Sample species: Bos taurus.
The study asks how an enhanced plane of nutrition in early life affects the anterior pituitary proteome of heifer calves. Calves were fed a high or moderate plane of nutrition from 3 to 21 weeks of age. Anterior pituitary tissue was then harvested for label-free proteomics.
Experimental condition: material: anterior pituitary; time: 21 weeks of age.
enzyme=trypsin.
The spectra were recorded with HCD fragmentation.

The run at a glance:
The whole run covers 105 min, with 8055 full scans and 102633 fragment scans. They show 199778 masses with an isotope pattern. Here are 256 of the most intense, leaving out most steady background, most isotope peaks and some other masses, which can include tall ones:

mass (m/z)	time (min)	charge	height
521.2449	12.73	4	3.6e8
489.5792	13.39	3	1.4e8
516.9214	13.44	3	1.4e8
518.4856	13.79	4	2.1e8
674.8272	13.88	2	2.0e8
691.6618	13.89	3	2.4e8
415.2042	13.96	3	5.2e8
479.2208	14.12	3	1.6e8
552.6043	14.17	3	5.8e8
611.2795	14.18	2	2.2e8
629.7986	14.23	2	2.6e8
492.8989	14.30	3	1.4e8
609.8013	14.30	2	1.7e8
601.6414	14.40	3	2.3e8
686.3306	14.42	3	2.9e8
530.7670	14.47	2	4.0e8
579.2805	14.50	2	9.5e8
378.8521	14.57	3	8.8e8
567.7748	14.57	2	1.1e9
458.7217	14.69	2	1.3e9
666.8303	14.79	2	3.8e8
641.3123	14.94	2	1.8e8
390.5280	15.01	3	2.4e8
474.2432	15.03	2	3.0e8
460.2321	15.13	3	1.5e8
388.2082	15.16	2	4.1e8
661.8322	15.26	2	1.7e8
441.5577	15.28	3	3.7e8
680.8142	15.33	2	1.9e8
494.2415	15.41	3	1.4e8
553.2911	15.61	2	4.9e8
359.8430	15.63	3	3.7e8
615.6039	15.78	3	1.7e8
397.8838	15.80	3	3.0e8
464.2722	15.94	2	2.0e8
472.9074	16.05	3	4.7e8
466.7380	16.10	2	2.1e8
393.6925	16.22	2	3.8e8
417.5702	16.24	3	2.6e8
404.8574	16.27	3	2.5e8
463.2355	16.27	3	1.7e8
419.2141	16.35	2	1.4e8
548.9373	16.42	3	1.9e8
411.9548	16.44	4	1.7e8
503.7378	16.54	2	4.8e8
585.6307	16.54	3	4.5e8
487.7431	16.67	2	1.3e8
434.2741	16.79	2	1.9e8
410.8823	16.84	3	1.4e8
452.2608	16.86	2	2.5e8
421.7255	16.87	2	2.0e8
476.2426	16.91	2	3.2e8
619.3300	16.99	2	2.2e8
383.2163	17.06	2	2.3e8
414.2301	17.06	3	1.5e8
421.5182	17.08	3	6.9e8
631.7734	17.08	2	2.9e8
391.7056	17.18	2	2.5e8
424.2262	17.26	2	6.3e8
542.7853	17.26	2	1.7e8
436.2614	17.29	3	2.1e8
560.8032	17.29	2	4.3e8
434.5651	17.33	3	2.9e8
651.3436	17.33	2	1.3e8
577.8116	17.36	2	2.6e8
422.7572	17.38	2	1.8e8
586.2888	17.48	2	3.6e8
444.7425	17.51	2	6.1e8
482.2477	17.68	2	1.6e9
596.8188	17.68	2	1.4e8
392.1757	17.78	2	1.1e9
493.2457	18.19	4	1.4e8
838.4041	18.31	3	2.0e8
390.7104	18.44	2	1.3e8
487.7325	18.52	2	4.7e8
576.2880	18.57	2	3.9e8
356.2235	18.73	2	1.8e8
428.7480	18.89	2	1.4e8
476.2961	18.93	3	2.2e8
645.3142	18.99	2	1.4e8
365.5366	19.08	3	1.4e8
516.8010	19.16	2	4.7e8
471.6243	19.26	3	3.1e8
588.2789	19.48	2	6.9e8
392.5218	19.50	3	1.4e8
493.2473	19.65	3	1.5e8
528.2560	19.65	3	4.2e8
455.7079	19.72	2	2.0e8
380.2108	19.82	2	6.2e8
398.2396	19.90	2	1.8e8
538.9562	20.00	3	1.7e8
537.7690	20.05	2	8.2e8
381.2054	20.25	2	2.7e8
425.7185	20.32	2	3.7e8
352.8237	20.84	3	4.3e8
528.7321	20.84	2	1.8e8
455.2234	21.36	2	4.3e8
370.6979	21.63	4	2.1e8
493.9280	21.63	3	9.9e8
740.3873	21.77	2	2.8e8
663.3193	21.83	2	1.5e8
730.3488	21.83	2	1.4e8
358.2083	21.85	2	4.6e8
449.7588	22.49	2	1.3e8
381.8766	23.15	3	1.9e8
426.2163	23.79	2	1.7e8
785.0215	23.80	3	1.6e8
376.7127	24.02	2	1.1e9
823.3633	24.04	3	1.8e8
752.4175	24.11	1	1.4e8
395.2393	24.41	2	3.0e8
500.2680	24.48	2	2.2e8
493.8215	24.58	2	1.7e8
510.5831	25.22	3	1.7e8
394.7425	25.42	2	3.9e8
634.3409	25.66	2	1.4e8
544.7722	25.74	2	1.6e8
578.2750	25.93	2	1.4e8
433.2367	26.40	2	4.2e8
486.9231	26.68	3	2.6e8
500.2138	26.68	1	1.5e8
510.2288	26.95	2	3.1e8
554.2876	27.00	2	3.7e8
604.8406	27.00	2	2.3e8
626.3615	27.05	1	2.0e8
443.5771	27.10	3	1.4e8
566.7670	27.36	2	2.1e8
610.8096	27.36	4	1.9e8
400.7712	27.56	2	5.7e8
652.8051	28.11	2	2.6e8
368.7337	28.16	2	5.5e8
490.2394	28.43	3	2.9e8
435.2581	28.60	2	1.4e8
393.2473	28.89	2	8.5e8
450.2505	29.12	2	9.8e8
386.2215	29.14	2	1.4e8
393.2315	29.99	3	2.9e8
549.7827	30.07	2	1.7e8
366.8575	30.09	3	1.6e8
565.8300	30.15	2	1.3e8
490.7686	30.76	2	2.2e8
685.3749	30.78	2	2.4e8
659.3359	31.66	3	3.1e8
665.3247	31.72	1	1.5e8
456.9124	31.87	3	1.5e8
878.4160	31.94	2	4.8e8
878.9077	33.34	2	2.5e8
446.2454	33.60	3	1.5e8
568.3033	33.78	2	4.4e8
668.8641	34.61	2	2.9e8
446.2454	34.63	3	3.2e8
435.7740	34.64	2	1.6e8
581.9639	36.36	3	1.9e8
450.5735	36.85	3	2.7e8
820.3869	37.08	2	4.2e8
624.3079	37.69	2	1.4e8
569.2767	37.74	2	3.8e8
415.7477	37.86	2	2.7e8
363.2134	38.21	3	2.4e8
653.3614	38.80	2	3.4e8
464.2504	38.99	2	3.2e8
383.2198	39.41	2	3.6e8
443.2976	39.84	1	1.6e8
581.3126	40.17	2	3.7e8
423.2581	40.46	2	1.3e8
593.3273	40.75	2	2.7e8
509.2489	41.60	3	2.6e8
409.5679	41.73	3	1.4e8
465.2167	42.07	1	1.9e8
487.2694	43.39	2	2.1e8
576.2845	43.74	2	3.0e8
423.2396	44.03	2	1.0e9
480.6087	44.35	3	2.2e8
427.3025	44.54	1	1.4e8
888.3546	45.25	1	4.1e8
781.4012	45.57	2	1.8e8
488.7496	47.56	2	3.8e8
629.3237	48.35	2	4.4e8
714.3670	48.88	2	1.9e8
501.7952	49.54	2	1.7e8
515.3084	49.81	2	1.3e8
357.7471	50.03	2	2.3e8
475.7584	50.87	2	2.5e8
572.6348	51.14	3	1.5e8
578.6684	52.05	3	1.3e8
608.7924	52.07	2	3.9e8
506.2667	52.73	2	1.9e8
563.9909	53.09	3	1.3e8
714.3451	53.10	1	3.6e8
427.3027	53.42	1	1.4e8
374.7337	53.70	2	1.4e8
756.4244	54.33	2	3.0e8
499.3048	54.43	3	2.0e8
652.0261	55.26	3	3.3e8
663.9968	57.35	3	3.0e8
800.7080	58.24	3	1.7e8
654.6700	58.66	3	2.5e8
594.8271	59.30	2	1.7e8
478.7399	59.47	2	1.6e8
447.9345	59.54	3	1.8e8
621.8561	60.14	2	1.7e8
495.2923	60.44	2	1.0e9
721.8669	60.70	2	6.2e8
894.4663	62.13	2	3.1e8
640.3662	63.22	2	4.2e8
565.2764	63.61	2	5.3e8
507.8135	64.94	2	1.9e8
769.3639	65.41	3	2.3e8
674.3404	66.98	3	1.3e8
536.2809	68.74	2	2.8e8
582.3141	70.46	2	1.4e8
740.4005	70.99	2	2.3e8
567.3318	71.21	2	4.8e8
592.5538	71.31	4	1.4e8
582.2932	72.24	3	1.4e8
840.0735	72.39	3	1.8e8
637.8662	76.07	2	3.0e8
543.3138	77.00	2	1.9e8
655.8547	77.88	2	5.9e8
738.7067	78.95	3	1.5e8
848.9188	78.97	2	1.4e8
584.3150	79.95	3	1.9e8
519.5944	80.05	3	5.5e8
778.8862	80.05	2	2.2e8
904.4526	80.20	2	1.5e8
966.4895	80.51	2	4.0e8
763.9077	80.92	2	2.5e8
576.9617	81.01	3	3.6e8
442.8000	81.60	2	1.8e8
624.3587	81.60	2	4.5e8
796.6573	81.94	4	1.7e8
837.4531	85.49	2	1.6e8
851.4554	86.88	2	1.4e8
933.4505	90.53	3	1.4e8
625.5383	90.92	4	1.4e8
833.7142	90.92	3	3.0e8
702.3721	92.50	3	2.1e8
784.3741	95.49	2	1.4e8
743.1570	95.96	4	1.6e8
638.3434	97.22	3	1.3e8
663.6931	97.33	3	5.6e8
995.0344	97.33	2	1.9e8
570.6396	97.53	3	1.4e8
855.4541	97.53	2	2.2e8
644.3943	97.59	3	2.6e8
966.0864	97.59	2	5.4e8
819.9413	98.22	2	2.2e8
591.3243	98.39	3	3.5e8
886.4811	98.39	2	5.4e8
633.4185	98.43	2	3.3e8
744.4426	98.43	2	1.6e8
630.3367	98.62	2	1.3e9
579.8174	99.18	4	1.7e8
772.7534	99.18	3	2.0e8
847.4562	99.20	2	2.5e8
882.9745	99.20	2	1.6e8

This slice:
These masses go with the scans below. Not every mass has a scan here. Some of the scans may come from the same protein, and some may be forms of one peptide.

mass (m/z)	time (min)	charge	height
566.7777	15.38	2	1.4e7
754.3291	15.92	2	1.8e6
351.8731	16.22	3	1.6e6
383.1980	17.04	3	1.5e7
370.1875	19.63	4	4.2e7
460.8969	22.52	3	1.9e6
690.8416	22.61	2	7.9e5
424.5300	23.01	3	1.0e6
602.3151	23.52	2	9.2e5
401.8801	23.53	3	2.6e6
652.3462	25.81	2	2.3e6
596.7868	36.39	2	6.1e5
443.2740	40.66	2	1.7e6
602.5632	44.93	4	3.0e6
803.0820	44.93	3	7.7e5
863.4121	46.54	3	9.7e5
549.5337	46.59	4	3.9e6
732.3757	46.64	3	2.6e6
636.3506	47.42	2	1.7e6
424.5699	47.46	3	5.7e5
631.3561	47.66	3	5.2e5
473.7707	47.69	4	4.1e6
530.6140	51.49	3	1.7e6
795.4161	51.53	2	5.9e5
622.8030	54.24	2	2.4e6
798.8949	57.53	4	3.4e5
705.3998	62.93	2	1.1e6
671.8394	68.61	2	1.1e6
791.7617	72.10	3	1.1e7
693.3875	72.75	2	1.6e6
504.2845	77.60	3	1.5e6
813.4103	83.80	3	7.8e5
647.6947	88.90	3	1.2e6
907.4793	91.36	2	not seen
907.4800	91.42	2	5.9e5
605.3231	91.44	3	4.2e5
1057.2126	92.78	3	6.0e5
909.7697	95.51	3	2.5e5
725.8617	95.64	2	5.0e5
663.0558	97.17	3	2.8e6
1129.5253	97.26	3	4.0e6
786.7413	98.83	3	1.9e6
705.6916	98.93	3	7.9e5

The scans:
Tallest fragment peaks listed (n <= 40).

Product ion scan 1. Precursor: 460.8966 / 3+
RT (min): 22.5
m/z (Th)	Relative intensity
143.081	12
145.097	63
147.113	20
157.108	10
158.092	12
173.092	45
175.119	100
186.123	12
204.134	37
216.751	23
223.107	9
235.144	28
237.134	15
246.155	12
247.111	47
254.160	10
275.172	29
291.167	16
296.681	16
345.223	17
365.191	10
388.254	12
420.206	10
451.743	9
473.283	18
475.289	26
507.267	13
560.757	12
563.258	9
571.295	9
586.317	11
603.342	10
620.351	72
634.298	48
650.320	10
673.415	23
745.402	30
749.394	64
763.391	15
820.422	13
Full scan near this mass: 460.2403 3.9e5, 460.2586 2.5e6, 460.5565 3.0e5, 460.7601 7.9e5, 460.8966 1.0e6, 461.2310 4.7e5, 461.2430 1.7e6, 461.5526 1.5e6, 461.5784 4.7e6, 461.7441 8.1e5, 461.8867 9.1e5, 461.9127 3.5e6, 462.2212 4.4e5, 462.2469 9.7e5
Labelled peaks: y1 +K (147.113) | y2 +G (204.134) | y3 +S (291.167) | y4 +E (420.206) | b4 (563.258) | b5 +A (634.298) | y2-H2O (186.123) | b6-H2O(2+) (365.191)
Peptide matches: {"QRDYALDVESGK": "firm, 99%"}
Likely also present: TAEFQVAR/2 at m/z 461.24, with b2 (173.092) | y1 (175.119) | y2 (246.155) | y3 (345.223) | y4 (473.283) | y5 (620.351) | y6 (749.394)

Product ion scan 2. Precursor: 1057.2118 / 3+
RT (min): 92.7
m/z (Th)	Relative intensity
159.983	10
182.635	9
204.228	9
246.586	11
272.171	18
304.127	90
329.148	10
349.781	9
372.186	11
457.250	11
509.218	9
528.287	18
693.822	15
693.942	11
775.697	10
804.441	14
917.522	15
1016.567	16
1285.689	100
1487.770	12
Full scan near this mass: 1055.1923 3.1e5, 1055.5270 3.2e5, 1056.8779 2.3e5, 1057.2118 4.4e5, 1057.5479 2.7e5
Labelled peaks: y2 +PR (272.171) | y4 +GQ (457.250) | y5 +A (528.287) | y7 +YI (804.441) | y8 +L (917.522) | y12 (1285.689) | y14 +TT (1487.770) | b3 +KNE (372.186)
Peptide matches: {"KNEPLASYLGYTVSSATTPGDVLYIAGQPR picked at isotope +1": "good, 90%"}

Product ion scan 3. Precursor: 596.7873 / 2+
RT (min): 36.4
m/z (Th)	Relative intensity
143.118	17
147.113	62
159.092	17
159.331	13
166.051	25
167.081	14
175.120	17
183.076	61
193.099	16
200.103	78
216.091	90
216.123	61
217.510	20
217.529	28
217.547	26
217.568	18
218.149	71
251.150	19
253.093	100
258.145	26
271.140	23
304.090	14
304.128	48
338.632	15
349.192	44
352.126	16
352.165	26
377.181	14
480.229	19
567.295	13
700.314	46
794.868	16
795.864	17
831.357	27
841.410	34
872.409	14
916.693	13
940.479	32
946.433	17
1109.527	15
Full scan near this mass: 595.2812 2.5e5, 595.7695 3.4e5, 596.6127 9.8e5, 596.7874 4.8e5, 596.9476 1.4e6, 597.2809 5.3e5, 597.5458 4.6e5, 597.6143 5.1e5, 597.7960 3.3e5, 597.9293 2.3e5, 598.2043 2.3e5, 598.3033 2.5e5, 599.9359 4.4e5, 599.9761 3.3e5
Labelled peaks: y1 +K (147.113) | y7 (841.410) | y8 +V (940.479) | b2 +DH (253.093) | y2-H2O (258.145)
Peptide matches: {"DHVFSSMIEK": "tentative, 60%"}

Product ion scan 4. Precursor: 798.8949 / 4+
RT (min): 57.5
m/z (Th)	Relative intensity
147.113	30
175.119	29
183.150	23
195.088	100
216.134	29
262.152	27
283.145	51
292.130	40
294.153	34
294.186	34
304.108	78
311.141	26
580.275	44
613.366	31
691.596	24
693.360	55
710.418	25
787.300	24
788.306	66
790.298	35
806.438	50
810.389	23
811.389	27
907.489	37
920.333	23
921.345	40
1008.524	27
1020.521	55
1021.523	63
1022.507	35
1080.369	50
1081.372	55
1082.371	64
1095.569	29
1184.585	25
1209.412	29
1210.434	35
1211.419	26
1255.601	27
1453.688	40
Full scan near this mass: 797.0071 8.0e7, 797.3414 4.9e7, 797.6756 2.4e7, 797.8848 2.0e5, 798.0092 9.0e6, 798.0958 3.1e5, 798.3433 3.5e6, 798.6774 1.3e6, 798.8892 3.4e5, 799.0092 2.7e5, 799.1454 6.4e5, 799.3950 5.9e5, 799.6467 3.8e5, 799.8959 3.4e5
Labelled peaks: y1 +K (147.113) | y2 +F (294.186) | y5 +NGD (580.275) | y6 +L (693.360) | y7 +L (806.438) | y8 +T (907.489) | y9 +T (1008.524) | y10 +S (1095.569) | y11 +C[Carbamidomethyl] (1255.601) | y13 +PT (1453.688) | b2 +GH (195.088) | b3 +V (294.153) | b6 +LFR (710.418)
Peptide matches: {"GHVLFRPTVSQQQTC[Carbamidomethyl]PTC[Carbamidomethyl]STTLLNGDFK": "good, 90%"}

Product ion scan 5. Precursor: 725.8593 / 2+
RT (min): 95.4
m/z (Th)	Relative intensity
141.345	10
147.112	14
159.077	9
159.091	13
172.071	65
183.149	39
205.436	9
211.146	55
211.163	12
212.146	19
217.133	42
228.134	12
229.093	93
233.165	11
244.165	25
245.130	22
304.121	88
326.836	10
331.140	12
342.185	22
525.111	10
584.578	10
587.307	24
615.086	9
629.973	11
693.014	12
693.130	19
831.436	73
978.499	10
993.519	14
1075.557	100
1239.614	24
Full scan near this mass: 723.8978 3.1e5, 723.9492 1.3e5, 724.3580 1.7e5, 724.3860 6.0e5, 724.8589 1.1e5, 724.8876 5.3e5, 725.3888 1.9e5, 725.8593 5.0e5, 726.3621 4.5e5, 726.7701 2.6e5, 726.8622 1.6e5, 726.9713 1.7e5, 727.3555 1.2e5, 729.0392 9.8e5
Labelled peaks: y5 (587.307) | y7 +PF (831.436) | y8 +F (978.499) | y9 +P (1075.557) | b2 +NG (172.071) | b3 +G (229.093) | internal-FP-CO (217.133) | internal-FP (245.130)
Peptide matches: {"NGGFPFPFPDISR": "firm, 99%"}

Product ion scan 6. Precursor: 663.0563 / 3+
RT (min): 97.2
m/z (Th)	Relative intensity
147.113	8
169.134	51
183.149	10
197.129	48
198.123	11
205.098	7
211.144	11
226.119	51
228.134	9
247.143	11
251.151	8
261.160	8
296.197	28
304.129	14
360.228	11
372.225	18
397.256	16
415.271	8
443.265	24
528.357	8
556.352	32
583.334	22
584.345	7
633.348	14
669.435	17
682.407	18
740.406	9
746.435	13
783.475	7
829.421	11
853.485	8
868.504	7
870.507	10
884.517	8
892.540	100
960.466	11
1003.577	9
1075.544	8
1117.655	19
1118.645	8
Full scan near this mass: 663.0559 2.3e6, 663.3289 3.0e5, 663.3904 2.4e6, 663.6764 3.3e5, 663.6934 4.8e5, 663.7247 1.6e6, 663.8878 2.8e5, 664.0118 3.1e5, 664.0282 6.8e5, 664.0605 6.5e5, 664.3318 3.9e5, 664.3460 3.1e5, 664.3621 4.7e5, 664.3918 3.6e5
Labelled peaks: y1 +K (147.113) | y3 +HL (397.256) | y4 +W (583.334) | y5 +V (682.407) | y7 +PL (892.540) | y9 +PQ (1117.655) | b2 +PV (197.129) | b3 +V (296.197) | b4 +F (443.265) | b5 +L (556.352) | b6 +L (669.435) | b7 +N (783.475) | b8 +S (870.507) | y8-NH3 (1003.577) | b8-NH3 (853.485) | a2 (169.134) | a4 (415.271) | a5 (528.357) | internal-PL-CO (183.149) | internal-PQ-CO (198.123) | internal-PL (211.144) | internal-PQ (226.119) | internal-LN (228.134) | internal-VF (247.143) | internal-HL (251.151) | internal-FL (261.160) | internal-VFL (360.228) | internal-PLVWH (633.348) | internal-PLVWHL (746.435)
Peptide matches: {"PVVFLLNSPQPLVWHLK": "firm, 99%"}

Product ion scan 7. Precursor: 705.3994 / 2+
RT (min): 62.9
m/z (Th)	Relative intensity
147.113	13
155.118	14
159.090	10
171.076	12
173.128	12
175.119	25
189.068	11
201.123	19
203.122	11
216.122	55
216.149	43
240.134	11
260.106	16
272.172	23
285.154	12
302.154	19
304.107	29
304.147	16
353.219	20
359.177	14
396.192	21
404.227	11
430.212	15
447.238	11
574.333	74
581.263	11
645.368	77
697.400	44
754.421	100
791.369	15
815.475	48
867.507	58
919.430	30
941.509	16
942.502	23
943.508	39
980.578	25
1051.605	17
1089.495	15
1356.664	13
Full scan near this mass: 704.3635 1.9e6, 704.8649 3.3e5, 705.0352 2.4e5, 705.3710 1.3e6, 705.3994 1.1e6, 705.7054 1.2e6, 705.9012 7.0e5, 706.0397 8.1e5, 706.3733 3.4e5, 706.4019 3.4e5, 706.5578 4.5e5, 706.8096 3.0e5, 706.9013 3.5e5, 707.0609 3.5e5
Labelled peaks: y1 +R (175.119) | y2 +P (272.172) | y6 (697.400) | y7 +G (754.421) | y8 +L (867.507) | b3 +VMQ (359.177) | b4 +A (430.212) | a2 (203.122)
Peptide matches: {"VMQALLGPQSLPR": "firm, 99%"}

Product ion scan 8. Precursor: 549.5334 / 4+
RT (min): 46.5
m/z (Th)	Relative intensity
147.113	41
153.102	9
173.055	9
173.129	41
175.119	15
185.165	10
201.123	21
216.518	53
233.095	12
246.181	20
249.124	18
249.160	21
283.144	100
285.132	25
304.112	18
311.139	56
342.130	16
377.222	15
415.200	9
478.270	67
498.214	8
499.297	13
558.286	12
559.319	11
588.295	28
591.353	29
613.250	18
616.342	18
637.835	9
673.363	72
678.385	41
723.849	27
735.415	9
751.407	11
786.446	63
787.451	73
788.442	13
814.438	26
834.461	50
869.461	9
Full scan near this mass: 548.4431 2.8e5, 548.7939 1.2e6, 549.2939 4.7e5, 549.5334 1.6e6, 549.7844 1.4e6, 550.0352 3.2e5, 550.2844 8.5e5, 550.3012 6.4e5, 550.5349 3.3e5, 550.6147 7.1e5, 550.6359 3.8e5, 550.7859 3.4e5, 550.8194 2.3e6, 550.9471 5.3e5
Labelled peaks: y1 +K (147.113) | y2 +V (246.181) | y3 +M (377.222) | y4 +T (478.270) | y5 +L (591.353) | y6 +S (678.385) | b5 (499.297) | b8 +PTH (834.461) | b11(2+) +PED (588.295) | b12(2+) +V (637.835) | b14(2+) +GD (723.849) | internal-PED (342.130) | internal-PEDVGD (613.250)
Peptide matches: {"GRVSVPTHPEDVGDASLTMVK": "firm, 99%"}

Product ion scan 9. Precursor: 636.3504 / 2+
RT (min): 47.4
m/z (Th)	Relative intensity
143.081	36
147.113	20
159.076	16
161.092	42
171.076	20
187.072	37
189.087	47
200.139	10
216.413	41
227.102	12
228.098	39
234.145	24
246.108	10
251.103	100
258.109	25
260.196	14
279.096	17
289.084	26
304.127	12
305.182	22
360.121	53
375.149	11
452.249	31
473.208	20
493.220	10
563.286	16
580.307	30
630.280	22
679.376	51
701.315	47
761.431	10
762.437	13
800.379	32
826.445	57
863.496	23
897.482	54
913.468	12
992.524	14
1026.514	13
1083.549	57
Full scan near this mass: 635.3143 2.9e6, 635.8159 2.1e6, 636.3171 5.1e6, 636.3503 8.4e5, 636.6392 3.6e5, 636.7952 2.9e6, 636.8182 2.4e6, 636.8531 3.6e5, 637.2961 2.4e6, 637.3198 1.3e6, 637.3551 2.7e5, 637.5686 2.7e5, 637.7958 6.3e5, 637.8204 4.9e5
Labelled peaks: y1 +K (147.113) | y2 +L (260.196) | b2 +DA (187.072) | b6-H2O (580.307) | a2 (159.076)
Peptide matches: {"DAIQAVREELK": "good, 90%"}
Likely also present: STGEAFVQFASK/2 at m/z 636.32, with b2 (189.087) | y2 (234.145) | b3 (246.108) | y3 (305.182) | b4 (375.149) | y4 (452.249) | y6 (679.376) | y7 (826.445) | y8 (897.482) | y10 (1083.549)

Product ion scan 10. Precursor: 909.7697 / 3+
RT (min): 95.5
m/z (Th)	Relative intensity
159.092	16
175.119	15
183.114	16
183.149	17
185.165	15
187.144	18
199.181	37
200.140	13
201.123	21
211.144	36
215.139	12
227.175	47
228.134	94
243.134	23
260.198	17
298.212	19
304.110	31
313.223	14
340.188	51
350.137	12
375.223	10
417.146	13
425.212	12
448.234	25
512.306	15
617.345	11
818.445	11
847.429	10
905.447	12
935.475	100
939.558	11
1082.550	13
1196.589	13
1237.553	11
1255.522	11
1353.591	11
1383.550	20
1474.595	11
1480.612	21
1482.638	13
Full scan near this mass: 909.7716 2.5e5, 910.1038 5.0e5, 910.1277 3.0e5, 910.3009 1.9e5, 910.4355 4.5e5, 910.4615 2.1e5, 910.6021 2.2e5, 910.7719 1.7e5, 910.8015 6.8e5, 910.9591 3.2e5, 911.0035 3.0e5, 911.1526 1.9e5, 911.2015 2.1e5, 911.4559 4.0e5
Labelled peaks: y2 +LK (260.198) | y3 +D (375.223) | y5 +LE (617.345) | y7 +ET (847.429) | y8 +C[Glutathione] (1255.522) | y9 +Q (1383.550) | y10 +V (1482.638) | b3 +AGV (228.134) | b9 (905.447) | a3 (200.140)
Peptide matches: {"AGVLSQADYLNLVQC[Glutathione]ETLEDLK": "tentative, 40%"}

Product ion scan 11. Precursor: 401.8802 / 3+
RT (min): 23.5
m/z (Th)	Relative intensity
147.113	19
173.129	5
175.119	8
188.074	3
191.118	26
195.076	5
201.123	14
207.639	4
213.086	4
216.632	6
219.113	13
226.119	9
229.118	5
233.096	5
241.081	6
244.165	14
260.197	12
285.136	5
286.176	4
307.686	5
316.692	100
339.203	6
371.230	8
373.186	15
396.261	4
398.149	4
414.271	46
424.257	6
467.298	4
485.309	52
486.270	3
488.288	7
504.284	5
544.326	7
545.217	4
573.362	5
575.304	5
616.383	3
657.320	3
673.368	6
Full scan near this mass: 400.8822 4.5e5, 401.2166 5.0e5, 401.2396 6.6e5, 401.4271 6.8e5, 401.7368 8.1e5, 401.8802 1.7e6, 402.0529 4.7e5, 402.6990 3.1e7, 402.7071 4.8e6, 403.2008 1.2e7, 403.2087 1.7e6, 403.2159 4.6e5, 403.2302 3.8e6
Labelled peaks: y1 +K (147.113) | y2 +P (244.165) | y4 +PF (488.288) | y5 +K (616.383) | b2-H2O (241.081)
Peptide matches: {"EEESIKPFPK": "good, 90%"}

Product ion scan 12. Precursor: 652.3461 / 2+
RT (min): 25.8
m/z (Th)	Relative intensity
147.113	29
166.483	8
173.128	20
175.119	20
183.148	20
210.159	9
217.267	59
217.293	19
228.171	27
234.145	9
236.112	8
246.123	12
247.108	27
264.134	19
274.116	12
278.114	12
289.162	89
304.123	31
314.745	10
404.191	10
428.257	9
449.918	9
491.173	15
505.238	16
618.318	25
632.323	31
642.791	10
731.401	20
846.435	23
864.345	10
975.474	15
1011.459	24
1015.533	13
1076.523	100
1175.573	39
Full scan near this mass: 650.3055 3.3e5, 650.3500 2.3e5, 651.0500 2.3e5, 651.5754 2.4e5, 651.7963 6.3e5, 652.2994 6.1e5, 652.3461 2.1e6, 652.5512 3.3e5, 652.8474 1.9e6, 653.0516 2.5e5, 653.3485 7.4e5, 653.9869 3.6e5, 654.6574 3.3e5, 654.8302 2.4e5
Labelled peaks: y1 +R (175.119) | y2 +N (289.162) | y3 +D (404.191) | y4 +T (505.238) | y5 +L (618.318) | y6 +L (731.401) | y7 +D (846.435) | y8 +E (975.474) | y9 +T (1076.523) | b2 +KV (228.171) | b9 (1015.533) | b2-H2O (210.159)
Peptide matches: {"KVTEDLLTDNR": "firm, 99%"}

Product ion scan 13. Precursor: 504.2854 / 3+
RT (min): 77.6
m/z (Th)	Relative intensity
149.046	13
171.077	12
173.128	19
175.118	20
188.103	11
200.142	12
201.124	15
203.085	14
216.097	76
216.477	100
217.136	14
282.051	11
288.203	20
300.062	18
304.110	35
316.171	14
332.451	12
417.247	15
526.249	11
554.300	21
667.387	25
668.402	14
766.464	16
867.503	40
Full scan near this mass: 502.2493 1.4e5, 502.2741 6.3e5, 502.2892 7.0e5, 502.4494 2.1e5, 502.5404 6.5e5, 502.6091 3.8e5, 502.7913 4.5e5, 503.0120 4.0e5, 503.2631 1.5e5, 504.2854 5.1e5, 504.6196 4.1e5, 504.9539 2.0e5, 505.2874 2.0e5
Labelled peaks: y1 +R (175.118) | y2 +I (288.203) | y3 +E (417.247) | y4 +H (554.300) | y5 +L (667.387) | y7 +TV (867.503) | b2 +TN (216.097) | a2 (188.103) | internal-TV-CO (173.128) | internal-TV (201.124) | internal-AM (203.085) | internal-IAM (316.171)
Peptide matches: {"TNIAMLTVLHEIR": "firm, 99%"}

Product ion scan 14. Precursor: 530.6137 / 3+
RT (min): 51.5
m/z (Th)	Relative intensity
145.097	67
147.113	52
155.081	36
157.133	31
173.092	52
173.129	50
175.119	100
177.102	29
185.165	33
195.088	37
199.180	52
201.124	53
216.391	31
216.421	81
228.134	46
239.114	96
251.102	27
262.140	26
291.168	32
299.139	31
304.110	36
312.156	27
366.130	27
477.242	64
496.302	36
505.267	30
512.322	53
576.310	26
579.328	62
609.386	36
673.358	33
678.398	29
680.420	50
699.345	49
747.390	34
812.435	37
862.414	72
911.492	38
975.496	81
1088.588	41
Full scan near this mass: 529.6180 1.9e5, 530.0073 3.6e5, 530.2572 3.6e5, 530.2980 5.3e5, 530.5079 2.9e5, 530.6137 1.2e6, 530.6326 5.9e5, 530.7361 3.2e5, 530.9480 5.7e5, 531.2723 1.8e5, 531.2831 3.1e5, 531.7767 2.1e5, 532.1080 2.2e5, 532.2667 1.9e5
Labelled peaks: y1 +K (147.113) | y2 +D (262.140) | y6 (747.390) | y7 +D (862.414) | y8 +I (975.496) | y9 +I (1088.588) | b2 +AT (173.092) | b2-H2O (155.081) | a2 (145.097)
Peptide matches: {"ATESIIIDLDKEDK": "firm, 99%"}

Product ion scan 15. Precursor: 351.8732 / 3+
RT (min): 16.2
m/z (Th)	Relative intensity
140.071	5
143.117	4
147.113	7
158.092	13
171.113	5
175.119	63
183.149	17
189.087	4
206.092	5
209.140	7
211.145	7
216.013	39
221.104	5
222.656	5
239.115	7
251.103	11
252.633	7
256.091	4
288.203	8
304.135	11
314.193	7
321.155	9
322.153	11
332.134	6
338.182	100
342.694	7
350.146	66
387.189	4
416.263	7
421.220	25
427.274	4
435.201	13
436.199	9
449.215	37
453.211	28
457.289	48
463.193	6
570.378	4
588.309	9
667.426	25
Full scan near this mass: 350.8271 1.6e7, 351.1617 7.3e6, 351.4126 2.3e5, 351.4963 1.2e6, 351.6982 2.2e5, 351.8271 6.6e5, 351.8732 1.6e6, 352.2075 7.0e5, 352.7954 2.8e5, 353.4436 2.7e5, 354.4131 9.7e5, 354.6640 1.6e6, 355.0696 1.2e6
Labelled peaks: y1 +R (175.119) | y4 +PGK (457.289) | y5 +L (570.378) | y6 +P (667.426) | b2 +IG (171.113) | b4 +SE (387.189) | y1-NH3 (158.092) | a2 (143.117)
Peptide matches: {"IGSEPLPGKR": "firm, 99%"}

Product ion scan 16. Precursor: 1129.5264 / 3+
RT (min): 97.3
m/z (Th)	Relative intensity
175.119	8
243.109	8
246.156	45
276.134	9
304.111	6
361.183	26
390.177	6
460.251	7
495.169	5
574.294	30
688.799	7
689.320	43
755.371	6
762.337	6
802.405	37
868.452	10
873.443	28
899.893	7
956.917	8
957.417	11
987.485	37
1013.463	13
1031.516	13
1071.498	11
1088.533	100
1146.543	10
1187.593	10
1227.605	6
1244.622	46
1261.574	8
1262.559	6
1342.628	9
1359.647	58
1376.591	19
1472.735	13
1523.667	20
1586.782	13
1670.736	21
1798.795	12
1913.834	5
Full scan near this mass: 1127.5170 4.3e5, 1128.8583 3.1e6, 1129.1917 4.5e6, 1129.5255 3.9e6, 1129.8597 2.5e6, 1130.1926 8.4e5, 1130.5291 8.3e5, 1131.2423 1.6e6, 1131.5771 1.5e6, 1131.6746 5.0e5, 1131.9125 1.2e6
Labelled peaks: nothing assigned
Peptide matches: no reliable match

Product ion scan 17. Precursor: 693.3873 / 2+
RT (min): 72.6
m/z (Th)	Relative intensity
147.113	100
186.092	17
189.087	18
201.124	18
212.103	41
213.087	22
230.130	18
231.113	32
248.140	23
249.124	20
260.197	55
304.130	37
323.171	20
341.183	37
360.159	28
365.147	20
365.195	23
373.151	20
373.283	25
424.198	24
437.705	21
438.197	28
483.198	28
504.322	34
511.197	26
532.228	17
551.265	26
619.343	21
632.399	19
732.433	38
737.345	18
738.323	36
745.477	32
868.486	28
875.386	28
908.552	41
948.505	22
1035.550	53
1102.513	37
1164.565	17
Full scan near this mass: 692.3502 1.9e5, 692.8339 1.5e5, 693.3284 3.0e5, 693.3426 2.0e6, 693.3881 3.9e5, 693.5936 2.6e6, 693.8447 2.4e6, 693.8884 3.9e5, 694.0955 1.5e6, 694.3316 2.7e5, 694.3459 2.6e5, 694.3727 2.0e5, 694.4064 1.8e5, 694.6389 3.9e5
Labelled peaks: y1 +K (147.113) | y2 +L (260.197) | y6 (632.399) | y7 +L (745.477) | y8 +Y (908.552) | b3 +YSN (365.147) | b6-NH3 (737.345)
Peptide matches: {"YSNLYLVATTLK": "firm, 99%"}

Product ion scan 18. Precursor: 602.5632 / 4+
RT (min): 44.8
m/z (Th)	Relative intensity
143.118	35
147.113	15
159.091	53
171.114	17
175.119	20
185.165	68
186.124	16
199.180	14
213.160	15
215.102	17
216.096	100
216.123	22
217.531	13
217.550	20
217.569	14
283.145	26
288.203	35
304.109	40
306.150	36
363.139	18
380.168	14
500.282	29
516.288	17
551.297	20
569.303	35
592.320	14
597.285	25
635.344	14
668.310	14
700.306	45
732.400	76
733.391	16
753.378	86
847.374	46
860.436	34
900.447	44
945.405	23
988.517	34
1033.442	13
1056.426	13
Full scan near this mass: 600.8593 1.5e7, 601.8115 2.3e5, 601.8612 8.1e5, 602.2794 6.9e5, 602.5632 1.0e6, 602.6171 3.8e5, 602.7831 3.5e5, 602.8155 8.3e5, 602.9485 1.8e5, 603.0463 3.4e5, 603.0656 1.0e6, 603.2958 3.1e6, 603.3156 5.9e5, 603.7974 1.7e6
Labelled peaks: y1 +R (175.119) | y5 (635.344) | y6 +P (732.400) | y8 +QQ (988.517) | b2 +LV (213.160) | b5 +QNH (592.320) | a2 (185.165) | internal-QNH (380.168)
Peptide matches: {"LVQNHVPSYPFHQQPPTYVR": "good, 90%"}

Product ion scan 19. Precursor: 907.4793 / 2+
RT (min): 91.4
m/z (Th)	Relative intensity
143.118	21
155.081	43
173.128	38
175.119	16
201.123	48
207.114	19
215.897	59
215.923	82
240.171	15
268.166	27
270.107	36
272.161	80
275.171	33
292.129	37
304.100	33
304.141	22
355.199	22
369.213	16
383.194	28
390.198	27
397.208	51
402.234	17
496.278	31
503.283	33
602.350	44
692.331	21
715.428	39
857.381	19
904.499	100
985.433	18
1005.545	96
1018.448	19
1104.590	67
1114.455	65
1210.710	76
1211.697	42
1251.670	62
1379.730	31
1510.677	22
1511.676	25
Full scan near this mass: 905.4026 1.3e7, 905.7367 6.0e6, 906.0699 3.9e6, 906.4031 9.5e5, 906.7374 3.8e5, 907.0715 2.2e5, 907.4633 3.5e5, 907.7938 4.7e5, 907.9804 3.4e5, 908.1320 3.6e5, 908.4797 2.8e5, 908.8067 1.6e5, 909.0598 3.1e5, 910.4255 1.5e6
Labelled peaks: y1 +R (175.119) | y8 (904.499) | y9 +T (1005.545) | y9(2+) (503.283) | y10 +V (1104.590) | y11 +F (1251.670) | y12 +Q (1379.730) | b2 +SL (201.123) | b3 +A (272.161) | b6-H2O (692.331) | a2 (173.128)
Peptide matches: {"SLAYQFVTPLTSMTVR": "firm, 99%"}

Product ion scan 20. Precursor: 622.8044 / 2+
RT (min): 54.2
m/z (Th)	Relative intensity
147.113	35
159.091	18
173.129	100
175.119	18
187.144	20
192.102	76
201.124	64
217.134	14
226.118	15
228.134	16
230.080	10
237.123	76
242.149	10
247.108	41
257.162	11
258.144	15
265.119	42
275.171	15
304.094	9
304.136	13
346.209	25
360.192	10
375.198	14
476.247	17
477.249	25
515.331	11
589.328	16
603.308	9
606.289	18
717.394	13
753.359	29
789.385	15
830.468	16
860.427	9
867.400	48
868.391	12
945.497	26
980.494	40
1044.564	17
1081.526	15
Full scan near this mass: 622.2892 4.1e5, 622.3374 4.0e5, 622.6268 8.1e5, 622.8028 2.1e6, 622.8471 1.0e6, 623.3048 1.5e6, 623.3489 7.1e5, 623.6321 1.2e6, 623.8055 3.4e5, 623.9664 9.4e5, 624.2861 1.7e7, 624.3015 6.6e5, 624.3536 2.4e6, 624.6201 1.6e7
Labelled peaks: y1 +K (147.113) | y2 +Q (275.171) | y3 +A (346.209) | y4 +M (477.249) | y5 +E (606.289) | y6 +F (753.359) | y7 +N (867.400) | y8 +L (980.494) | y9 +T (1081.526) | b2 +YT (265.119) | y2-H2O (257.162) | y2-NH3 (258.144) | b2-H2O (247.108) | b3-H2O (360.192) | a2 (237.123) | internal-LN (228.134)
Peptide matches: {"YTLNFEMAQK": "firm, 99%"}
Likely also present: SLVDLQLTNNK/2 at m/z 622.85, with b2 (201.124) | y3 (375.198) | y4 (476.247) | y5 (589.328) | y7 (830.468) | y8 (945.497) | y9 (1044.564)

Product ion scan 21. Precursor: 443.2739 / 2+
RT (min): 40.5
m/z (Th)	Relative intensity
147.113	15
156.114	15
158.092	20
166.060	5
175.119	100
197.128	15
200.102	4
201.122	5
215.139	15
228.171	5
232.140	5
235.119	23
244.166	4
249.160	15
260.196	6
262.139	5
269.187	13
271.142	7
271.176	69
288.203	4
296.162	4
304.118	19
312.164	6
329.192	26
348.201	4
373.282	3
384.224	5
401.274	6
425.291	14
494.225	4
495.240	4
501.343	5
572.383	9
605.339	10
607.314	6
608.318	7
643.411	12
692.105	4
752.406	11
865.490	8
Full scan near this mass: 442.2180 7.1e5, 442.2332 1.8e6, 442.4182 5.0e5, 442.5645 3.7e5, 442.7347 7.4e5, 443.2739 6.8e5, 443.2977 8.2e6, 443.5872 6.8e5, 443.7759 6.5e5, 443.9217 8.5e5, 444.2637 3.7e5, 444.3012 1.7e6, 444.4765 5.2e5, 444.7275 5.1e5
Labelled peaks: y1 +K (147.113) | y2 +I (260.196) | y3 +L (373.282) | y4 +Q (501.343) | y5 +A (572.383) | y6 +A (643.411) | b3-H2O (296.162) | a2 (215.139)
Peptide matches: {"ELAAQLIK": "good, 90%"}

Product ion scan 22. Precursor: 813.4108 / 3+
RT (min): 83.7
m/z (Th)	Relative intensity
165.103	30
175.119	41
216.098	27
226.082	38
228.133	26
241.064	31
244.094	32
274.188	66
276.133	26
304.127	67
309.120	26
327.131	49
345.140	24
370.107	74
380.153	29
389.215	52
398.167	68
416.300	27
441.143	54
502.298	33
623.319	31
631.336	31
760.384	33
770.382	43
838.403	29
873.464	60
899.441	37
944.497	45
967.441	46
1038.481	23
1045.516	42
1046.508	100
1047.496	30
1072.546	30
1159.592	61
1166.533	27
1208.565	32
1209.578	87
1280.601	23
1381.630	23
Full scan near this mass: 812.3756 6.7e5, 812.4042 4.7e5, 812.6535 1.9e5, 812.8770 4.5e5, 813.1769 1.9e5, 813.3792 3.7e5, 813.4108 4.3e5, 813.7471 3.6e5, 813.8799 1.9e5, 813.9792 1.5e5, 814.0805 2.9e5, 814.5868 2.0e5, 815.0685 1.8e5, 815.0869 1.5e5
Labelled peaks: y4 (389.215) | y5 +L (502.298) | y6 +E (631.336) | y7 +E (760.384) | y8 +L (873.464) | y9 +A (944.497) | y10 +Q (1072.546) | y11 +S (1159.592) | b2 +VQ (228.133) | b8 (838.403) | b9 +E (967.441) | b10 +A (1038.481) | b11 +Q (1166.533) | b20-NH3(2+) (1045.516)
Peptide matches: {"VQAHSSEVEAQLSQALEELGGQK": "firm, 99%"}

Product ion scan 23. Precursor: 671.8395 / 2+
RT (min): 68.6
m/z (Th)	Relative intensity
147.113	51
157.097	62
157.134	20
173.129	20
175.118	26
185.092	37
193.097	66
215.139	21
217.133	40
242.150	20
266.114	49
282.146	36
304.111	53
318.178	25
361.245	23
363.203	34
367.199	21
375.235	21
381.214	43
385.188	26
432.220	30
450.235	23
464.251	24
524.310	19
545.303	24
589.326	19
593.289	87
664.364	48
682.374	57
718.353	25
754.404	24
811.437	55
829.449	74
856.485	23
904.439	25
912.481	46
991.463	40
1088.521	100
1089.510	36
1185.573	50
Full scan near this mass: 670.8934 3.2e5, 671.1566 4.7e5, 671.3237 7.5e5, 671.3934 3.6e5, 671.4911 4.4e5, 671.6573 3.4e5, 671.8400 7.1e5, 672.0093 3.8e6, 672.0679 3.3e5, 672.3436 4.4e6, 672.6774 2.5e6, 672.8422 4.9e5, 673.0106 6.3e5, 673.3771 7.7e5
Labelled peaks: y1 +K (147.113) | y3 +TI (361.245) | y4 +Y (524.310) | y6 +MV (754.404) | y8 +GT (912.481) | b3-H2O (266.114)
Peptide matches: {"EGPFGTMVYTIK": "good, 90%"}

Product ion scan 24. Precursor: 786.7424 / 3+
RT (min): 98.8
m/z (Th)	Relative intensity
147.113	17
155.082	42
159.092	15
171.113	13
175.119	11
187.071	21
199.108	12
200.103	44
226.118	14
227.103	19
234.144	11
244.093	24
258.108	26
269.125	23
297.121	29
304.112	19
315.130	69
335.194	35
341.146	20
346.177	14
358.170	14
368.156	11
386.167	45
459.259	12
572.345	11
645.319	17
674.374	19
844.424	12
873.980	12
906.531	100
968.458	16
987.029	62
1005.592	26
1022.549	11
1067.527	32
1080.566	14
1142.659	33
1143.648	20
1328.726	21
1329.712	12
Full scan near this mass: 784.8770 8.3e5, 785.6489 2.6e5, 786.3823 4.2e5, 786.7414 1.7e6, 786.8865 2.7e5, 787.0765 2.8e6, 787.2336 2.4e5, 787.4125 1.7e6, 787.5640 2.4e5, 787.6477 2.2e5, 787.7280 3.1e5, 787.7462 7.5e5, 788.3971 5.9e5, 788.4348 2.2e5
Labelled peaks: y1 +K (147.113) | y2 +S (234.144) | y3 +T (335.194) | y8 (906.531) | y9 +V (1005.592) | y10 +H (1142.659) | y11 +W (1328.726) | y15(2+) (873.980) | y17(2+) +PE (987.029) | y18(2+) +A (1022.549) | b3 +GAA (200.103) | b4 +D (315.130) | b5 +A (386.167) | y3-H2O(2+) (159.092) | b4-H2O (297.121) | b5-H2O (368.156) | a5 (358.170) | internal-AD (187.071) | internal-PE-CO (199.108) | internal-PE (227.103) | internal-AAD (258.108) | internal-PLTF (459.259) | internal-PLTFI (572.345)
Peptide matches: {"GAADAPETGFLWHVPLTFITSK": "firm, 99%"}

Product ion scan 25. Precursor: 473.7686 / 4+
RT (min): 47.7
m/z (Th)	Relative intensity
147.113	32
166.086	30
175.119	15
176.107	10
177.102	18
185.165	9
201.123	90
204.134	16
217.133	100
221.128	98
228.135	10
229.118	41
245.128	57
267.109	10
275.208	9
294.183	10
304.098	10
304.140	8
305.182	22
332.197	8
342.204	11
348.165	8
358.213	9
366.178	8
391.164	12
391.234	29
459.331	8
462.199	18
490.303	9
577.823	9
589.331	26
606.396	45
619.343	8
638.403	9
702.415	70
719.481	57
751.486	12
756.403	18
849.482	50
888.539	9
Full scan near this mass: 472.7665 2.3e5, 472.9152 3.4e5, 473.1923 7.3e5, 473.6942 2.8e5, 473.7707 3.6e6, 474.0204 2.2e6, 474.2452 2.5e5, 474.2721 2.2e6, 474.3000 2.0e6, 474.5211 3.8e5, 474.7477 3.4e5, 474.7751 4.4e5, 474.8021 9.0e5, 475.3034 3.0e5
Labelled peaks: y1 +K (147.113) | y2 +F (294.183) | y3 +P (391.234) | y4 +V (490.303) | y5 +E (619.343) | y6 +H (756.403) | b4-NH3(2+) (245.128) | a2 (221.128) | internal-HEV-H2O (348.165) | internal-HEV (366.178)
Peptide matches: {"TFTRPLAVIHHEVPFK": "good, 90%"}
Likely also present: DIIFAIKK/2 at m/z 474.30, with b2 (229.118) | y2 (275.208) | b3 (342.204) | y4 (459.331) | y5 (606.396) | y6 (719.481)

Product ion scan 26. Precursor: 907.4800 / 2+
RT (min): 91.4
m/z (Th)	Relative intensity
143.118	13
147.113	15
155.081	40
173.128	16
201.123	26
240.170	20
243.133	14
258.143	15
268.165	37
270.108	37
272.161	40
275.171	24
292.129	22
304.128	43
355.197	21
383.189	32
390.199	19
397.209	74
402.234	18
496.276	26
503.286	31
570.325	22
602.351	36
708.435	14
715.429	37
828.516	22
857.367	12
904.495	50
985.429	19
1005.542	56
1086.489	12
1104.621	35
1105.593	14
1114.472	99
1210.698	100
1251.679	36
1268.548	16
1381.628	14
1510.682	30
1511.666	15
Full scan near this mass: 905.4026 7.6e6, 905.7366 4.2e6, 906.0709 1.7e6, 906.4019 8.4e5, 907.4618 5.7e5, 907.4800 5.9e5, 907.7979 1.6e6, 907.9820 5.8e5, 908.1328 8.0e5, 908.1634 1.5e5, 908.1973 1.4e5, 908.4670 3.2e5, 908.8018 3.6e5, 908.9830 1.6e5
Same precursor as scan 19 and at about the same time. Recurring here: that scan's b2, b3, y8, y9 and y11.
Labelled peaks: y8 (904.495) | y9 +T (1005.542) | y10 +V (1104.621) | y11 +F (1251.679) | b2 +SL (201.123) | b3 +A (272.161) | a2 (173.128)
Peptide matches: {"SLAYQFVTPLTSMTVR": "good, 90%"}

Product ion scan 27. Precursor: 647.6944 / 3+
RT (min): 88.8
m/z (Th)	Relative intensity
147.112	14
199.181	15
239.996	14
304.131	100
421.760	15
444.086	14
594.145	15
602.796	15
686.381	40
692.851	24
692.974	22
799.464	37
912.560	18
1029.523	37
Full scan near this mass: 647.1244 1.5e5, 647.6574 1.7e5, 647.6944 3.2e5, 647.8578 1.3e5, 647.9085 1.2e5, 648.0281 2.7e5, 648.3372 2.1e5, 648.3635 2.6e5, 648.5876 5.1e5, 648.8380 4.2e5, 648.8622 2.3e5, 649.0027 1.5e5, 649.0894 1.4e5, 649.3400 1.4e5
Labelled peaks: y1 +K (147.112) | y8 (1029.523) | b6 (686.381) | b7 +I (799.464)
Peptide matches: {"TRTDVLILPEEVEWIK": "good, 90%"}

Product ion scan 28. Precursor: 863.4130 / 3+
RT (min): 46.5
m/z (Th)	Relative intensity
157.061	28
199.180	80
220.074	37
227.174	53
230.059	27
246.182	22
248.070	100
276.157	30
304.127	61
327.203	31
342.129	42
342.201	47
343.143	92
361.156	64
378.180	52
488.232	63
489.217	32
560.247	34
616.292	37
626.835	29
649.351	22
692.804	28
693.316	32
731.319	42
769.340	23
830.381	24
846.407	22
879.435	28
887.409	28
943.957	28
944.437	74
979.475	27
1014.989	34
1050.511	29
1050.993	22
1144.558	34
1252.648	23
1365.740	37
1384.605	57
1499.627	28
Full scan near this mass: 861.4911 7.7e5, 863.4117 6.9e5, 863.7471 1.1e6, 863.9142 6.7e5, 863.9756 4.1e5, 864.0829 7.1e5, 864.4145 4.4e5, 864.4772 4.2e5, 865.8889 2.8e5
Labelled peaks: y2 +VK (246.182) | y6 (649.351) | y8 +TE (879.435) | y16(2+) (887.409) | y17(2+) +I (943.957) | y18(2+) +A (979.475) | y19(2+) +A (1014.989) | y20(2+) +A (1050.511) | b2 +C[Carbamidomethyl]S (248.070) | b3 +L (361.156) | b4 +Q (489.217) | b5 +A (560.247) | b11 (1144.558) | b2-H2O (230.059) | b3-H2O (343.143) | b16-H2O(2+) (846.407) | a2 (220.074) | internal-IL-CO (199.180) | internal-IL (227.174) | internal-AAAI (327.203) | internal-ILD (342.201)
Peptide matches: {"C[Carbamidomethyl]SLQAAAILDTNDAHQTETSSQVK": "good, 90%"}

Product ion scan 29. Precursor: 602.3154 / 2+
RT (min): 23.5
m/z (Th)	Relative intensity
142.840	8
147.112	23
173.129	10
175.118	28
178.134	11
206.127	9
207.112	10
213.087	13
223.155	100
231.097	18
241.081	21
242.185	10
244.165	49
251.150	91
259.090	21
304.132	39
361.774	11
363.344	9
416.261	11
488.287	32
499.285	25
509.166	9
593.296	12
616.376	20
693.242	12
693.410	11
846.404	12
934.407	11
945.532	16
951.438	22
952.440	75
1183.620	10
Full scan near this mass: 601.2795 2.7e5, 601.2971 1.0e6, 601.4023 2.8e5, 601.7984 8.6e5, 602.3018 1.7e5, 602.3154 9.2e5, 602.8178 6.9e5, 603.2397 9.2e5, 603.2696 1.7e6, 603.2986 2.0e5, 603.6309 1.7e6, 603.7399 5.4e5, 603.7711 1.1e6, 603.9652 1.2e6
Same neutral mass as scan 11, in a different charge state and at about the same time. The peaks in common include that scan's y1, y2, y4 and y5.
Labelled peaks: y1 +K (147.112) | y2 +P (244.165) | y4 +PF (488.287) | y5 +K (616.376) | y8 +ESI (945.532) | b2 +EE (259.090) | b2-H2O (241.081) | a2 (231.097) | precursor-H2O(2+) (593.296)
Peptide matches: {"EEESIKPFPK": "firm, 99%"}

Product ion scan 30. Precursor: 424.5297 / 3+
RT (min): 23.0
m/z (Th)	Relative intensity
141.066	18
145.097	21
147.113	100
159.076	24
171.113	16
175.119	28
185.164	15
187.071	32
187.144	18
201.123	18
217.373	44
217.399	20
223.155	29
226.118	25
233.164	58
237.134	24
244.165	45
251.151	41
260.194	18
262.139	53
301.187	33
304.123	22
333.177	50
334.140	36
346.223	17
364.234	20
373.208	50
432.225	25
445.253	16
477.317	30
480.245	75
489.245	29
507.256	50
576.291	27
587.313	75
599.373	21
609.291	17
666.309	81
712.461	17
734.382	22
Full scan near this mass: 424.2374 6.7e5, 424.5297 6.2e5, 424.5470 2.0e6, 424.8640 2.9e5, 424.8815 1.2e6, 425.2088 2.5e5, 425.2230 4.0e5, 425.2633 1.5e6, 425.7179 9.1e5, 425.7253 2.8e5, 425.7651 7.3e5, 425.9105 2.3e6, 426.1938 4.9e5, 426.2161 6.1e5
Labelled peaks: y1 +K (147.113) | y2 +P (244.165) | y3 +G (301.187) | y4 +M (432.225)
Peptide matches: {"MVHVDEEMGPK": "good, 90%"}

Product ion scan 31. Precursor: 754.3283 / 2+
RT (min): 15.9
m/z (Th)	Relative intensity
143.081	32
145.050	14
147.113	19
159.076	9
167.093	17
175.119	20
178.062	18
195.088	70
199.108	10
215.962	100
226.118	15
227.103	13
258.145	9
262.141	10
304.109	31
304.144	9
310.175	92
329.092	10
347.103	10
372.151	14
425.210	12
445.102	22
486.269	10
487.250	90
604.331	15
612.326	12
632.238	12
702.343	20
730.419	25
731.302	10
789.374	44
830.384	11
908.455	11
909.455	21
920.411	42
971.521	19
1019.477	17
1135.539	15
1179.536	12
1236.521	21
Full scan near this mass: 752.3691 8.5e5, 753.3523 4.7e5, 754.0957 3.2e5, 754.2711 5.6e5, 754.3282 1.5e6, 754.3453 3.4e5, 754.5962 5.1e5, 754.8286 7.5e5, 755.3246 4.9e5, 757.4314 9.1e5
Labelled peaks: y1 +K (147.113) | y2 +D (262.141) | y4 +PQ (487.250) | y6 +SQ (702.343) | y7 +S (789.374) | y8 +M (920.411) | y9 +V (1019.477) | y11 +GC[Carbamidomethyl] (1236.521) | b2 +AA (143.081) | internal-EGC[Carbamidomethyl]-H2O (329.092) | internal-EGC[Carbamidomethyl] (347.103)
Peptide matches: {"AAEGC[Carbamidomethyl]VMSSQPQDK": "firm, 99%"}

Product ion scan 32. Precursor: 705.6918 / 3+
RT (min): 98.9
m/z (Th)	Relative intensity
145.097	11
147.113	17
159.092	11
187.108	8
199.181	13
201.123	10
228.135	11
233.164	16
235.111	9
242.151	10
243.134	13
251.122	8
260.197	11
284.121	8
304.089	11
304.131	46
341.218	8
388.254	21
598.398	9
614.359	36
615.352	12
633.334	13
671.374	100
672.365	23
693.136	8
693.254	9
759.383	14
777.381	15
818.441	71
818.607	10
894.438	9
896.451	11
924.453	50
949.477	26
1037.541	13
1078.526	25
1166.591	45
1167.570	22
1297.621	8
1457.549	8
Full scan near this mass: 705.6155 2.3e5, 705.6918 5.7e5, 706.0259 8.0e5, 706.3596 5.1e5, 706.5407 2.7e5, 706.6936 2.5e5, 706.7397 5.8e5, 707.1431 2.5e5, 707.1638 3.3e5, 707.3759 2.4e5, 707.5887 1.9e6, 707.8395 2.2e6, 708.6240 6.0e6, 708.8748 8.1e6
Labelled peaks: y1 +K (147.113) | y2 +L (260.197) | y4 +GA (388.254) | y6 +PE (614.359) | y7 +G (671.374) | y8 +F (818.441) | y9 +M (949.477) | y10 +E (1078.526) | b5 (633.334) | b7 +GS (777.381) | b8 +F (924.453) | b9 +L (1037.541) | b10 +E (1166.591) | b11 +M (1297.621) | b7-H2O (759.383) | internal-GAL (242.151) | internal-LE (243.134)
Peptide matches: {"SREFIGSFLEMFGPEGALK": "firm, 99%"}

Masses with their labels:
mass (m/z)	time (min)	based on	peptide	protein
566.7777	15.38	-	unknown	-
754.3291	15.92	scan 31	AAEGC[Carbamidomethyl]VMSSQPQDK	TGFBR3
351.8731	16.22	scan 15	IGSEPLPGKR	NTPCR
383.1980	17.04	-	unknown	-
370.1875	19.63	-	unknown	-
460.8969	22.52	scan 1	QRDYALDVESGK	SRP68
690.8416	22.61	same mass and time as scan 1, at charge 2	QRDYALDVESGK	SRP68
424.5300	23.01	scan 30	MVHVDEEMGPK	ADNP
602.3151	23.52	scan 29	EEESIKPFPK	VCAN
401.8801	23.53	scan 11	EEESIKPFPK	VCAN
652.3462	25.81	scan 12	KVTEDLLTDNR	SRP68
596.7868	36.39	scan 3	DHVFSSMIEK (uncertain)	ascc3, if the peptide is right
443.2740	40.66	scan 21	ELAAQLIK	ITIH1
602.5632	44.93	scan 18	LVQNHVPSYPFHQQPPTYVR	LMF2
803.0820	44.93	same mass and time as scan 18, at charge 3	LVQNHVPSYPFHQQPPTYVR	LMF2
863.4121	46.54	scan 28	C[Carbamidomethyl]SLQAAAILDTNDAHQTETSSQVK	SRP68
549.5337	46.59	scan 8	GRVSVPTHPEDVGDASLTMVK	VCAN
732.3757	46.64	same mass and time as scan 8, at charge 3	GRVSVPTHPEDVGDASLTMVK	VCAN
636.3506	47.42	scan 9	DAIQAVREELK	SRP68
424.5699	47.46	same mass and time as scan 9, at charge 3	DAIQAVREELK	SRP68
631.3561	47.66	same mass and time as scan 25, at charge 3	TFTRPLAVIHHEVPFK	TGFBR3
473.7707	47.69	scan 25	TFTRPLAVIHHEVPFK	TGFBR3
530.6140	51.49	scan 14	ATESIIIDLDKEDK	VCAN
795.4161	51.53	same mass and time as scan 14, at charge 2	ATESIIIDLDKEDK	VCAN
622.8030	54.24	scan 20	YTLNFEMAQK	VCAN
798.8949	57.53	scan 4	GHVLFRPTVSQQQTC[Carbamidomethyl]PTC[Carbamidomethyl]STTLLNGDFK	ITIH1
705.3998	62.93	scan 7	VMQALLGPQSLPR	LMF2
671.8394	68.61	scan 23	EGPFGTMVYTIK	TIMP3
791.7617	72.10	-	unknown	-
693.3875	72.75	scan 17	YSNLYLVATTLK	AP1M2
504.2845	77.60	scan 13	TNIAMLTVLHEIR	ascc3
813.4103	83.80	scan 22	VQAHSSEVEAQLSQALEELGGQK	MAD1L1
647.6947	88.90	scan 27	TRTDVLILPEEVEWIK	ERAP1
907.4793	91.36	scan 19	SLAYQFVTPLTSMTVR	ITIH1
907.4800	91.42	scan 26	SLAYQFVTPLTSMTVR	ITIH1
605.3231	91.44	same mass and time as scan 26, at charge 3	SLAYQFVTPLTSMTVR	ITIH1
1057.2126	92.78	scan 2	KNEPLASYLGYTVSSATTPGDVLYIAGQPR picked at isotope +1	ITGA1
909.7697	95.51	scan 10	AGVLSQADYLNLVQC[Glutathione]ETLEDLK (only a guess)	ATP6V0D1, if the peptide is right
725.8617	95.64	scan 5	NGGFPFPFPDISR	TGFBR3
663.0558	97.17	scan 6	PVVFLLNSPQPLVWHLK	TGFBR3
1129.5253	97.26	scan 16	unknown	-
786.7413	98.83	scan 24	GAADAPETGFLWHVPLTFITSK	ERAP1
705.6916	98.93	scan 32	SREFIGSFLEMFGPEGALK	PCYT1A

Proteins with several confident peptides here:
- Scans 1, 9, 12 and 28: 4 peptides of Signal recognition particle subunit SRP68 (SRP68, A0A3Q1LNK7). These scans cover residues 112-122, 346-356, 361-372 and 525-548 of its 626 residues.
- Scans 4, 19, 21 and 26: 3 peptides of Inter-alpha-trypsin inhibitor heavy chain H1 (ITIH1, Q0VCM5). These scans cover residues 210-217, 225-252 and 592-607 of its 906 residues.
- Scans 5, 6, 25 and 31: 4 peptides of Transforming growth factor beta receptor type 3 (TGFBR3, E1B9H5). These scans cover residues 108-124, 226-239, 406-418 and 754-769 of its 856 residues.
- Scans 7 and 18: 2 peptides of Lipase maturation factor 2 (LMF2, A1L504). These scans cover residues 539-558 and 651-663 of its 703 residues.
- Scans 8, 11, 14, 20 and 29: 4 peptides of Versican core protein (VCAN, P81282). These scans cover residues 100-120, 162-171, 2222-2231 and 2538-2551 of its 3381 residues.
- Scans 24 and 27: 2 peptides of Aminopeptidase (ERAP1, A0AAA9S835). These scans cover residues 563-584 and 595-610 of its 952 residues.